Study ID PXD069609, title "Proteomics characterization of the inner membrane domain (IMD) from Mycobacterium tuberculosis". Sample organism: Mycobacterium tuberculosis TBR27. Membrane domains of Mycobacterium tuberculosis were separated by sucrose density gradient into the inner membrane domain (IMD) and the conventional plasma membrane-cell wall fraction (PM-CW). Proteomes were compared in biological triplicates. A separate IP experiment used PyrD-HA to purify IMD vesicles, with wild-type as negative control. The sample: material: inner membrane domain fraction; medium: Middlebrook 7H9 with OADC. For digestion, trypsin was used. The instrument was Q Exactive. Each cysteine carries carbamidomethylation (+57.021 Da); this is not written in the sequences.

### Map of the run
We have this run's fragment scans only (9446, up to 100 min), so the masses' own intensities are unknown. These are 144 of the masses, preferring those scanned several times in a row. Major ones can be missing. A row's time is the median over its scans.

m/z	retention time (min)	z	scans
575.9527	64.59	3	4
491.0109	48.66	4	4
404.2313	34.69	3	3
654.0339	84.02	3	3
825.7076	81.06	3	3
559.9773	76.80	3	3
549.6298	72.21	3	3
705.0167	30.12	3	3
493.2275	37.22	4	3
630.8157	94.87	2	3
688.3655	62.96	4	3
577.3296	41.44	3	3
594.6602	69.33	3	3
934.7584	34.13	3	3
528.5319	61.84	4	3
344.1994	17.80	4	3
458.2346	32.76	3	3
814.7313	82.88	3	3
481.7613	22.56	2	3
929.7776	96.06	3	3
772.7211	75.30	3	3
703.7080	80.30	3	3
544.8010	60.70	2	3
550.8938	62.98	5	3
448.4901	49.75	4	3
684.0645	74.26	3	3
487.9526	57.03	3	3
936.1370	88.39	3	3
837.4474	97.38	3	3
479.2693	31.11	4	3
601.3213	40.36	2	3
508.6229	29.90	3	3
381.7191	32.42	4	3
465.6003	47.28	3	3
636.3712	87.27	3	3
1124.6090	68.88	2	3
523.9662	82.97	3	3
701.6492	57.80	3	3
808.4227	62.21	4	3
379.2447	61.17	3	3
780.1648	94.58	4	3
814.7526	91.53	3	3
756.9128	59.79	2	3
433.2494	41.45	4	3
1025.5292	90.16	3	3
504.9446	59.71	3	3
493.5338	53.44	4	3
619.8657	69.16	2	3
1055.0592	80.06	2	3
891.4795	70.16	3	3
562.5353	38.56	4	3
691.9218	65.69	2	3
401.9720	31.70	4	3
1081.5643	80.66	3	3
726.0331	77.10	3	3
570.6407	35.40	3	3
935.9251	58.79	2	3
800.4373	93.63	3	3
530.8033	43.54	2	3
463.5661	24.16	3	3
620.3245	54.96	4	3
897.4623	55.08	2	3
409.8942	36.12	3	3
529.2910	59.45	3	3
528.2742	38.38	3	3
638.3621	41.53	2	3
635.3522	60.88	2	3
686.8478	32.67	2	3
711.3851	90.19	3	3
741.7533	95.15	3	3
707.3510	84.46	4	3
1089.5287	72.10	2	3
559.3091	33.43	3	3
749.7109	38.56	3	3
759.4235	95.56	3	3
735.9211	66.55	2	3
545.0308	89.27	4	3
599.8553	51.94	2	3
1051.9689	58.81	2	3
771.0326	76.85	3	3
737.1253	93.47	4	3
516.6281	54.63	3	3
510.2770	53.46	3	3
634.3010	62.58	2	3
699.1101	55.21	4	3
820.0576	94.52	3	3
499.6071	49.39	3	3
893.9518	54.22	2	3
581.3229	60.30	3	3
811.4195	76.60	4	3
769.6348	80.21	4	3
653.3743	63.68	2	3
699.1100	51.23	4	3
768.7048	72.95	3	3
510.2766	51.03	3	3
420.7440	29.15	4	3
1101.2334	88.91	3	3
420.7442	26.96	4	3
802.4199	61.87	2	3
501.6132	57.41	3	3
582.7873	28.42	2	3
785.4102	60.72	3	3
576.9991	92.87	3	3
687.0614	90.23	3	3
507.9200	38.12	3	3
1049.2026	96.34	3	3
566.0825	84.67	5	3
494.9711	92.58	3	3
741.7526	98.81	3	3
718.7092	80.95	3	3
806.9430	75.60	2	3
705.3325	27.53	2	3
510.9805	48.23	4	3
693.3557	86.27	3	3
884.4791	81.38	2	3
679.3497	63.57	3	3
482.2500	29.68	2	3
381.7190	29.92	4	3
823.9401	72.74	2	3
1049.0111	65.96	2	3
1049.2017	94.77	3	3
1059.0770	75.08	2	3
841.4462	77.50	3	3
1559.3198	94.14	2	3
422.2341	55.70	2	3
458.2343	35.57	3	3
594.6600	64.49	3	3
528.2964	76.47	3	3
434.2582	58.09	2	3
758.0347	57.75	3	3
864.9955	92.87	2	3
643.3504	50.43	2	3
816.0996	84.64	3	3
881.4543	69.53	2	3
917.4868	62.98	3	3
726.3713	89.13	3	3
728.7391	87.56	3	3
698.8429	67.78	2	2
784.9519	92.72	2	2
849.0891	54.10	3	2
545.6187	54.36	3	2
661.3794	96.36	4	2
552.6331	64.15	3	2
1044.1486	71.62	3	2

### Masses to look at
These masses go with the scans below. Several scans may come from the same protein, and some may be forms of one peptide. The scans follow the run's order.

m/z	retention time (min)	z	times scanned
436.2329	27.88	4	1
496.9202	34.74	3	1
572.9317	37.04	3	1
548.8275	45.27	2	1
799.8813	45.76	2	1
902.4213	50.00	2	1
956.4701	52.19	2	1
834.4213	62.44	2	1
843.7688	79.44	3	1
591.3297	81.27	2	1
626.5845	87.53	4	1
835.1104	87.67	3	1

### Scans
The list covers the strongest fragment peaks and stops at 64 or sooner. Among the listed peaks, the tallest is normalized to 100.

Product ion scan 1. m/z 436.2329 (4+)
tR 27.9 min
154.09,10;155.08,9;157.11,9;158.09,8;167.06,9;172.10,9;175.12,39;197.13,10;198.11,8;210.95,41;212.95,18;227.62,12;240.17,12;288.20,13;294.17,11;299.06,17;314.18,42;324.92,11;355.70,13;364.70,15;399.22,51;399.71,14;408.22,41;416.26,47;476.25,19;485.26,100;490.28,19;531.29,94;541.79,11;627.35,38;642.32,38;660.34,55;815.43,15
Peak assignments: 155.08 -> int(PG), 157.11 -> y1-H2O, 158.09 -> y1-NH3, 175.12 -> y1, 197.13 -> int(PV), 288.20 -> y2, 294.17 -> b2, 314.18 -> b5²⁺, 355.70 -> b6-H2O²⁺, 364.70 -> b6²⁺, 399.22 -> b7-H2O²⁺, 399.71 -> b7-H2O²⁺+i, 408.22 -> b7²⁺, 416.26 -> y3, 476.25 -> b9-H2O²⁺, 485.26 -> b9²⁺, 490.28 -> b4, 531.29 -> y4, 541.79 -> b10²⁺, 627.35 -> b5, 642.32 -> y5-H2O, 660.34 -> y5, 815.43 -> b7
Suggested sequence: RHPVHTSPGLEDQIR, high, 99%

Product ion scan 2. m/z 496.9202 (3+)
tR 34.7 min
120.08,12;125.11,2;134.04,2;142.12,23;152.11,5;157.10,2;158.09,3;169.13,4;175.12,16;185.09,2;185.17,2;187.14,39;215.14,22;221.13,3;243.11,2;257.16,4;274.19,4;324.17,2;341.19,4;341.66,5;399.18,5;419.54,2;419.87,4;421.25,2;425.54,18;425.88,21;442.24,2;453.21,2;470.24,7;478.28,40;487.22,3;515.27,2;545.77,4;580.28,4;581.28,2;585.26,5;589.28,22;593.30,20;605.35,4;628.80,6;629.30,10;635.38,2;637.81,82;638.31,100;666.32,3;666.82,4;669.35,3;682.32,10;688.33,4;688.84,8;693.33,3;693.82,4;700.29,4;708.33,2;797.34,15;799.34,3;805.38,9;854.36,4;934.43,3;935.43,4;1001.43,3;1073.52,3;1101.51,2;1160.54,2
Peak assignments: 120.08 -> F immonium, 157.10 -> int(PS-CO), 158.09 -> y1-NH3, 175.12 -> y1, 185.09 -> int(PS), 187.14 -> a2, 215.14 -> b2, 257.16 -> y2-NH3, 274.19 -> y2, 341.19 -> int(PSR), 421.25 -> y3, 425.54 -> y11³⁺, 425.88 -> y11³⁺+i, 442.24 -> int(TPSR), 470.24 -> int(PSRE), 478.28 -> y4, 545.77 -> y9²⁺, 580.28 -> y10-H2O²⁺, 589.28 -> y10²⁺, 593.30 -> y5, 628.80 -> y11-H2O²⁺, 629.30 -> y11-NH3²⁺, 637.81 -> y11²⁺, 638.31 -> y11²⁺+i, 682.32 -> int(PSREPD), 688.33 -> y12²⁺, 708.33 -> y6, 805.38 -> y7, 934.43 -> y8, 1160.54 -> y10-NH3
Suggested sequence: ITPSREPDDGFVR, high, 99%

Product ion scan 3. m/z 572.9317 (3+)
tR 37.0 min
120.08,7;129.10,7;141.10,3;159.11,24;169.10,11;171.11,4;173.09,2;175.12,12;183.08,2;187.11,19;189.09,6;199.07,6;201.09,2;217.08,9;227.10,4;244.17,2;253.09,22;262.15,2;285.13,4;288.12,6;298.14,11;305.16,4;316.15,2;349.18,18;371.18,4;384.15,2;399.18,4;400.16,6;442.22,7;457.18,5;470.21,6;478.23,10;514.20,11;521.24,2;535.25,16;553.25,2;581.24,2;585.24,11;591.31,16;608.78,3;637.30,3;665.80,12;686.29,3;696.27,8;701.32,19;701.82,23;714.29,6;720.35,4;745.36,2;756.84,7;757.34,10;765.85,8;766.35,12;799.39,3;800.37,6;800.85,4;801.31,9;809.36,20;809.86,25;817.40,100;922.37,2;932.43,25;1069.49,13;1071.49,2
Peak assignments: 120.08 -> F immonium, 159.11 -> a2, 169.10 -> b2-H2O, 173.09 -> int(EA-CO), 175.12 -> y1, 183.08 -> int(EA-H2O), 187.11 -> b2, 189.09 -> int(SE-CO), 199.07 -> int(SE-H2O), 201.09 -> int(EA), 217.08 -> int(SE), 227.10 -> int(PE), 253.09 -> int(HD), 262.15 -> y2, 285.13 -> int(FH), 288.12 -> int(SEA), 298.14 -> b3-H2O, 316.15 -> b3, 349.18 -> y3, 399.18 -> int(GGFH), 400.16 -> int(FHD), 457.18 -> int(GFHD), 478.23 -> y4, 535.25 -> y9²⁺, 591.31 -> y5, 608.78 -> y10²⁺, 637.30 -> y11²⁺, 665.80 -> y12²⁺, 701.32 -> y13²⁺, 701.82 -> y13²⁺+i, 720.35 -> y6, 756.84 -> y14-H2O²⁺, 757.34 -> y14-H2O²⁺+i, 765.85 -> y14²⁺, 766.35 -> y14²⁺+i, 799.39 -> y7-H2O, 800.37 -> y7-NH3, 800.85 -> y15-NH3²⁺, 809.36 -> y15²⁺, 809.86 -> y15²⁺+i, 817.40 -> y7, 932.43 -> y8, 1069.49 -> y9
Suggested sequence: VSEAGGFHDPELESSR, high, 99%

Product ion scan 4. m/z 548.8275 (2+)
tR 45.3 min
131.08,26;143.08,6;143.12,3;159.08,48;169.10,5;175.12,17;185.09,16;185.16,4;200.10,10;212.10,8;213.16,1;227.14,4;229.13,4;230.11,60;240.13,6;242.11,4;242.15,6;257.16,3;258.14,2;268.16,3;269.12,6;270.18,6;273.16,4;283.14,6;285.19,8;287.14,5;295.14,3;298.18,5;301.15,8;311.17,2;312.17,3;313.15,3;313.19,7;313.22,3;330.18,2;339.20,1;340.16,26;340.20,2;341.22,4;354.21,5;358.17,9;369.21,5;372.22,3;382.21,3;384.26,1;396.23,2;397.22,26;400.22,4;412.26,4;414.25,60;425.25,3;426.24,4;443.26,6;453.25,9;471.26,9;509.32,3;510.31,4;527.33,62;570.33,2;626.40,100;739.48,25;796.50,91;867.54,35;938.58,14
Peak assignments: 131.08 -> a2, 143.08 -> int(AA), 159.08 -> b2, 169.10 -> int(PA), 175.12 -> y1, 185.16 -> int(LV-CO), 200.10 -> int(AAG), 212.10 -> b3-H2O, 213.16 -> int(LV), 229.13 -> y2-NH3, 230.11 -> b3, 240.13 -> int(PAA), 242.15 -> int(AGL), 270.18 -> int(GLV), 273.16 -> a4, 283.14 -> b4-H2O, 301.15 -> b4, 313.19 -> int(AAGL), 330.18 -> a5, 340.16 -> b5-H2O, 341.22 -> int(AGLV), 358.17 -> b5, 396.23 -> y4-H2O, 397.22 -> y4-NH3, 414.25 -> y4, 443.26 -> a6, 453.25 -> b6-H2O, 471.26 -> b6, 510.31 -> y5-NH3, 527.33 -> y5, 570.33 -> b7, 626.40 -> y6, 739.48 -> y7, 796.50 -> y8, 867.54 -> y9, 938.58 -> y10
Suggested sequence: SAAAGLVIPAAR, high, 99%

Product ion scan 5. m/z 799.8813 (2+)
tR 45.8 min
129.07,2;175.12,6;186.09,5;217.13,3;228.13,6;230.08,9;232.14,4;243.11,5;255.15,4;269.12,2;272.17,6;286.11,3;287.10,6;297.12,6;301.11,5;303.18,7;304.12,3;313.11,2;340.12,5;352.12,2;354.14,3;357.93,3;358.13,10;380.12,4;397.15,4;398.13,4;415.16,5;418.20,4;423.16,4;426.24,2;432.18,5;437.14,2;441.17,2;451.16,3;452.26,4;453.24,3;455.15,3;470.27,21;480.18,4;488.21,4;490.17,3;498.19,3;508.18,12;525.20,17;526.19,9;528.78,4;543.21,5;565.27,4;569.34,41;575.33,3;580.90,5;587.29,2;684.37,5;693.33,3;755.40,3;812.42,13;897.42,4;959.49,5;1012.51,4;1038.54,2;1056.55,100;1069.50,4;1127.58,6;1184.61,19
Peak assignments: 129.07 -> int(GA), 175.12 -> y1, 186.09 -> int(GQ), 230.08 -> b3, 243.11 -> int(GQG), 255.15 -> y2-NH3, 272.17 -> y2, 287.10 -> b4, 301.11 -> int(DGQ), 358.13 -> int(GDGQ), 397.15 -> b5-H2O, 398.13 -> b5-NH3, 415.16 -> b5, 452.26 -> y4-H2O, 453.24 -> y4-NH3, 455.15 -> b6-NH3, 470.27 -> y4, 488.21 -> int(PFGAD), 525.20 -> b7-H2O, 526.19 -> b7-NH3, 528.78 -> y10²⁺, 543.21 -> b7, 569.34 -> y5, 587.29 -> int(PFGADV), 684.37 -> y6, 755.40 -> y7, 812.42 -> y8, 959.49 -> y9, 1038.54 -> y10-H2O, 1056.55 -> y10, 1127.58 -> y11, 1184.61 -> y12
Suggested sequence: GGDGQGAPFGADVPTPR, high, 99%

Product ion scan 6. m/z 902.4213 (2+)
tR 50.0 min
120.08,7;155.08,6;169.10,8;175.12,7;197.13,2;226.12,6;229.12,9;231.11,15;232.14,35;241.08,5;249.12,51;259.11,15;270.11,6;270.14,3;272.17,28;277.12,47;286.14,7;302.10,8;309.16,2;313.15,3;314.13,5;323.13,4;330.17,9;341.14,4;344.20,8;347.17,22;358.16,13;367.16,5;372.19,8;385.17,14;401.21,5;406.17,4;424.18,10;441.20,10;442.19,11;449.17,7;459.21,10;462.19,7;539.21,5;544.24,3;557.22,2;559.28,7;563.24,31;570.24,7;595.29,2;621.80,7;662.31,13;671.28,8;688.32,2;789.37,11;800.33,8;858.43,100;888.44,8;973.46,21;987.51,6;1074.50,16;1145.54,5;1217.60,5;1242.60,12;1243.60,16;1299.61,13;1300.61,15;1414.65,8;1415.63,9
Peak assignments: 120.08 -> F immonium, 155.08 -> int(GP), 169.10 -> int(PA), 175.12 -> y1, 197.13 -> int(PV), 226.12 -> int(GPA), 229.12 -> int(ID), 232.14 -> y2, 249.12 -> a2, 259.11 -> b2-H2O, 270.11 -> int(DGP), 270.14 -> int(PAT), 277.12 -> b2, 286.14 -> int(IDG), 314.13 -> int(TDP), 341.14 -> int(DGPA), 347.17 -> y3, 372.19 -> b3-H2O, 385.17 -> int(PATD), 462.19 -> y4, 544.24 -> b5-H2O, 563.24 -> y5, 621.80 -> y12²⁺, 662.31 -> y6, 858.43 -> y8, 973.46 -> y9, 1074.50 -> y10, 1145.54 -> y11, 1242.60 -> y12, 1243.60 -> y12+i, 1299.61 -> y13, 1300.61 -> y13+i, 1414.65 -> y14, 1415.63 -> y14+i
Suggested sequence: EFIDGPATDPVVTDDGR, high, 99%

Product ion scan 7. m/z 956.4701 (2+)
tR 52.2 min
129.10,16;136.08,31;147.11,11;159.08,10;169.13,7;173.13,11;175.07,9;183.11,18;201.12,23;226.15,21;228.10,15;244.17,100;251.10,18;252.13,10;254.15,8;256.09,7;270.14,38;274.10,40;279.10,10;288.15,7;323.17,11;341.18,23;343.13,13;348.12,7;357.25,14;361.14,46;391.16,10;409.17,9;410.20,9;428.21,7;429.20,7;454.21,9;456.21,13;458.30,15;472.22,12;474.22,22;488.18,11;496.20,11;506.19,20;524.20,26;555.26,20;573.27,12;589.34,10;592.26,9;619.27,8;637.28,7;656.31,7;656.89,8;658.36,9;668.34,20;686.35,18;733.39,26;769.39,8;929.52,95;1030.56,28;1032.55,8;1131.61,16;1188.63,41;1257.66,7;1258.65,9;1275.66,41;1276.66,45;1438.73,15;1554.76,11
Peak assignments: 129.10 -> y1-H2O, 136.08 -> Y immonium, 147.11 -> y1, 159.08 -> int(SA), 173.13 -> a2, 175.07 -> int(SS), 183.11 -> b2-H2O, 201.12 -> b2, 226.15 -> y2-H2O, 244.17 -> y2, 251.10 -> int(YS), 254.15 -> int(PVG), 256.09 -> int(SAD-H2O), 270.14 -> b3-H2O, 274.10 -> int(SAD), 279.10 -> int(DY), 288.15 -> b3, 341.18 -> b4-H2O, 357.25 -> y3, 361.14 -> int(SSAD), 409.17 -> int(YSGT), 456.21 -> b5-H2O, 458.30 -> y4, 472.22 -> int(PVGSM), 474.22 -> b5, 573.27 -> int(PVGSMT), 589.34 -> y5, 619.27 -> b6-H2O, 637.28 -> b6, 658.36 -> y6-H2O, 733.39 -> y7, 929.52 -> y9, 1030.56 -> y10, 1131.61 -> y11, 1188.63 -> y12, 1257.66 -> y13-H2O, 1258.65 -> y13-NH3, 1275.66 -> y13, 1276.66 -> y13+i, 1438.73 -> y14
Suggested sequence: ISSADYSGTTPVGSMTLPK, high, 99%

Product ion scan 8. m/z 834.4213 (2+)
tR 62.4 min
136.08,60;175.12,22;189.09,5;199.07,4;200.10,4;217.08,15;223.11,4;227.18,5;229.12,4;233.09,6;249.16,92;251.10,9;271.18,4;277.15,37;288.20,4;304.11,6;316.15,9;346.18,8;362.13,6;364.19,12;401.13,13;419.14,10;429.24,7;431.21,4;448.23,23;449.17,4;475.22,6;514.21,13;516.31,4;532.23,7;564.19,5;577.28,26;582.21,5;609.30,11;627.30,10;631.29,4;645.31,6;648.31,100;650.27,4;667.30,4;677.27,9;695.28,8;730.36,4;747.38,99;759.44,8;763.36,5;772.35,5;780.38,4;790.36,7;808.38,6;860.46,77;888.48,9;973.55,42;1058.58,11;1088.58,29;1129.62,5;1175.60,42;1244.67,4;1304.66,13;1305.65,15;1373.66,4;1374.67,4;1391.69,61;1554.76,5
Peak assignments: 136.08 -> Y immonium, 175.12 -> y1, 189.09 -> int(SE-CO), 199.07 -> int(SE-H2O), 217.08 -> int(SE), 223.11 -> int(YS-CO), 227.18 -> int(LL), 229.12 -> int(DL), 233.09 -> int(YS-H2O), 249.16 -> a2, 251.10 -> int(YS), 271.18 -> y2-NH3, 277.15 -> b2, 288.20 -> y2, 304.11 -> int(SES), 316.15 -> int(SDL), 346.18 -> b3-H2O, 364.19 -> b3, 419.14 -> int(SESD), 429.24 -> int(SDLL), 431.21 -> y3-NH3, 448.23 -> y3, 475.22 -> b4-H2O, 577.28 -> y4, 631.29 -> y5-NH3, 648.31 -> y5, 677.27 -> b6-H2O, 695.28 -> b6, 730.36 -> y6-NH3, 747.38 -> y6, 780.38 -> a7, 790.36 -> b7-H2O, 808.38 -> b7, 860.46 -> y7, 973.55 -> y8, 1088.58 -> y9, 1175.60 -> y10, 1304.66 -> y11, 1305.65 -> y11+i, 1373.66 -> y12-H2O, 1374.67 -> y12-H2O+i, 1391.69 -> y12, 1554.76 -> y13
Suggested sequence: IYSESDLLVAECLR, high, 99%

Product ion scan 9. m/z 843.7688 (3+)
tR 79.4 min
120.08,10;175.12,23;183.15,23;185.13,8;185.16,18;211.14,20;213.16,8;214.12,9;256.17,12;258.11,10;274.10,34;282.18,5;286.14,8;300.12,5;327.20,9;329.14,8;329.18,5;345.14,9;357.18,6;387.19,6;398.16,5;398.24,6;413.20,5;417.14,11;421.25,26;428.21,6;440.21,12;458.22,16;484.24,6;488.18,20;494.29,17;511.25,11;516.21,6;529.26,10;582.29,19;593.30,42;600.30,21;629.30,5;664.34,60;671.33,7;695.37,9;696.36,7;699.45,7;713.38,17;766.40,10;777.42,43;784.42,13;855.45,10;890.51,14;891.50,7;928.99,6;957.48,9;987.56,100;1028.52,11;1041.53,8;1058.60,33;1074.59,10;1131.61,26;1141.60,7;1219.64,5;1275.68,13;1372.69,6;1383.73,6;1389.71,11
Peak assignments: 120.08 -> F immonium, 175.12 -> y1, 183.15 -> int(PL-CO), 185.13 -> int(LA), 211.14 -> int(PL), 214.12 -> int(VN), 256.17 -> int(LAA), 258.11 -> int(AAD), 274.10 -> b3, 286.14 -> int(GDL), 327.20 -> int(LAAA), 329.14 -> int(DVN), 357.18 -> int(GDLA), 387.19 -> b4, 421.25 -> y3, 440.21 -> b5-H2O, 458.22 -> b5, 494.29 -> y9²⁺, 511.25 -> b6-H2O, 529.26 -> b6, 582.29 -> b7-H2O, 593.30 -> y5, 600.30 -> b7, 664.34 -> y6, 713.38 -> b8, 766.40 -> b9-H2O, 777.42 -> y7, 784.42 -> b9, 855.45 -> b10, 890.51 -> y8, 891.50 -> y8+i, 987.56 -> y9, 1041.53 -> b12, 1074.59 -> y10, 1131.61 -> y11, 1275.68 -> y13, 1372.69 -> y14-NH3, 1389.71 -> y14
Suggested sequence: TGDLAAALAAADVNGSGSPLLAGDFVR, high, 99%

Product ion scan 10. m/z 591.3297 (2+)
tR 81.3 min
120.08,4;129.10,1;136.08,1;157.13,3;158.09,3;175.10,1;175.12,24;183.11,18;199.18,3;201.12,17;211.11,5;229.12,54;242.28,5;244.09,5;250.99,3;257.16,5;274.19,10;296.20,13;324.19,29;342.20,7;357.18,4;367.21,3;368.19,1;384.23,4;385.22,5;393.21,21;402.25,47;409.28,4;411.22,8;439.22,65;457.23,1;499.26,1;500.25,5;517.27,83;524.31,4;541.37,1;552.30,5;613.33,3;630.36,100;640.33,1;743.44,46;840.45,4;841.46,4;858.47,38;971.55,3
Peak assignments: 158.09 -> y1-NH3, 175.12 -> y1, 183.11 -> a2, 201.12 -> int(LD-CO), 211.11 -> b2, 229.12 -> int(LD), 244.09 -> int(DQ), 257.16 -> y2-NH3, 274.19 -> y2, 296.20 -> a3, 324.19 -> b3, 342.20 -> int(LDL), 357.18 -> int(LDQ), 384.23 -> y3-H2O, 385.22 -> y3-NH3, 402.25 -> y3, 411.22 -> a4, 439.22 -> b4, 457.23 -> int(DLLD), 499.26 -> y4-H2O, 500.25 -> y4-NH3, 517.27 -> y4, 524.31 -> a5, 552.30 -> b5, 613.33 -> y5-NH3, 630.36 -> y5, 743.44 -> y6, 840.45 -> y7-H2O, 858.47 -> y7, 971.55 -> y8
Suggested sequence: [Gln->pyro-Glu]-QVLDLLDQVR, high, 99%

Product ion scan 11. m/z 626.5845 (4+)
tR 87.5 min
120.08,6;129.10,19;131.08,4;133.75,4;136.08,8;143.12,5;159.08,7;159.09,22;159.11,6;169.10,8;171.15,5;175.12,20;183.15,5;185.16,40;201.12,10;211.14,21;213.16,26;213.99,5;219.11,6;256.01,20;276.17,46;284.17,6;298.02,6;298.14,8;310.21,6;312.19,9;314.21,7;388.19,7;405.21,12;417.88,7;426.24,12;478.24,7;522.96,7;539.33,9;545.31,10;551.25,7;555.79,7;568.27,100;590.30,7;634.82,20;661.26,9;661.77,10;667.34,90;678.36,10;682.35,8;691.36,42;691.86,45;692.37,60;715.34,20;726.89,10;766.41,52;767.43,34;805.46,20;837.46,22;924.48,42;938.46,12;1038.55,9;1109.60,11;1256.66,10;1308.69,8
Peak assignments: 131.08 -> a2, 136.08 -> Y immonium, 159.08 -> b2, 159.09 -> W immonium, 169.10 -> int(PA), 175.12 -> y1, 276.17 -> y2, 298.14 -> int(PAE), 405.21 -> y3, 551.25 -> y4-NH3, 568.27 -> y4, 667.34 -> y5, 682.35 -> b14-H2O²⁺, 691.36 -> b14²⁺, 691.86 -> b14²⁺+i, 692.37 -> b14²⁺+2i, 715.34 -> b7, 766.41 -> y6, 837.46 -> y7, 924.48 -> y8
Suggested sequence: TGAWEGLKPAELAGVVSAVVYETR, high, 99%

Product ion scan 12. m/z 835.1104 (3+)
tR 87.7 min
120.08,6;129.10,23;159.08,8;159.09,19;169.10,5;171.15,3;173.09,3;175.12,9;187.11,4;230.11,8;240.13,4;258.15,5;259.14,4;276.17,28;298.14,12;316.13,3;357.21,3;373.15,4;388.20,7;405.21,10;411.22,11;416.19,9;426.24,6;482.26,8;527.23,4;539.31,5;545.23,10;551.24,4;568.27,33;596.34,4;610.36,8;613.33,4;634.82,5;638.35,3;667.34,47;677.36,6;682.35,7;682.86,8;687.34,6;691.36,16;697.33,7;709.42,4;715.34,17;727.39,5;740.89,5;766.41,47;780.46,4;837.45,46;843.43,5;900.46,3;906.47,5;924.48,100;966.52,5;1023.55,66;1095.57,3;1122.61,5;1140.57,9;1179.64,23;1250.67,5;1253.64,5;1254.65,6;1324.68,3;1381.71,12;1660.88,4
The same neutral mass as scan 11, in a different charge state and at about the same time. Recurring here: that scan's y1, y2, y3, y4, y5, y6, y7 and y8.
Peak assignments: 159.08 -> b2, 159.09 -> W immonium, 169.10 -> int(PA), 175.12 -> y1, 187.11 -> int(VS), 230.11 -> b3, 240.13 -> int(VSA-H2O), 258.15 -> int(VSA), 259.14 -> y2-NH3, 276.17 -> y2, 298.14 -> int(PAE), 316.13 -> int(WE), 357.21 -> int(VVSA), 373.15 -> int(WEG), 388.20 -> a4, 405.21 -> y3, 411.22 -> int(PAEL), 416.19 -> b4, 426.24 -> int(KPAE), 482.26 -> int(PAELA), 527.23 -> b5-H2O, 545.23 -> b5, 551.24 -> y4-NH3, 568.27 -> y4, 667.34 -> y5, 682.35 -> b14-H2O²⁺, 682.86 -> b14-H2O²⁺+i, 687.34 -> a7, 691.36 -> b14²⁺, 697.33 -> b7-H2O, 715.34 -> b7, 740.89 -> b15²⁺, 766.41 -> y6, 837.45 -> y7, 843.43 -> b8, 906.47 -> y8-H2O, 924.48 -> y8, 1023.55 -> y9, 1122.61 -> y10, 1140.57 -> b11, 1179.64 -> y11, 1250.67 -> y12, 1253.64 -> b12, 1254.65 -> b12+i, 1324.68 -> b13, 1381.71 -> b14, 1660.88 -> y16
Suggested sequence: TGAWEGLKPAELAGVVSAVVYETR, high, 99%

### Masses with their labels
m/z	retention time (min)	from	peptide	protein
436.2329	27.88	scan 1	RHPVHTSPGLEDQIR	helY
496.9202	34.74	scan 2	ITPSREPDDGFVR	helY
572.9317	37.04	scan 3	VSEAGGFHDPELESSR	helY
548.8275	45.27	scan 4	SAAAGLVIPAAR	helY
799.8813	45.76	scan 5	GGDGQGAPFGADVPTPR	helY
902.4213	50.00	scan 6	EFIDGPATDPVVTDDGR	helY
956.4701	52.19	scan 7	ISSADYSGTTPVGSMTLPK	helY
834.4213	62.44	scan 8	IYSESDLLVAECLR	helY
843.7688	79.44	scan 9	TGDLAAALAAADVNGSGSPLLAGDFVR	helY
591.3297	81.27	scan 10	[Gln->pyro-Glu]-QVLDLLDQVR	helY
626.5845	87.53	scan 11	TGAWEGLKPAELAGVVSAVVYETR	helY
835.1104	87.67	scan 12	TGAWEGLKPAELAGVVSAVVYETR	helY

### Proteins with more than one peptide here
- Scans 1, 2, 3, 4, 5, 6, 7, 8, 9, 10, 11 and 12: 11 peptides of Probable helicase HelY (helY, P9WMR1). These scans cover residues 594-612, 631-642, 644-659, 664-678, 719-735, 740-794, 818-830, 838-864 and 868-877 of its 906 residues.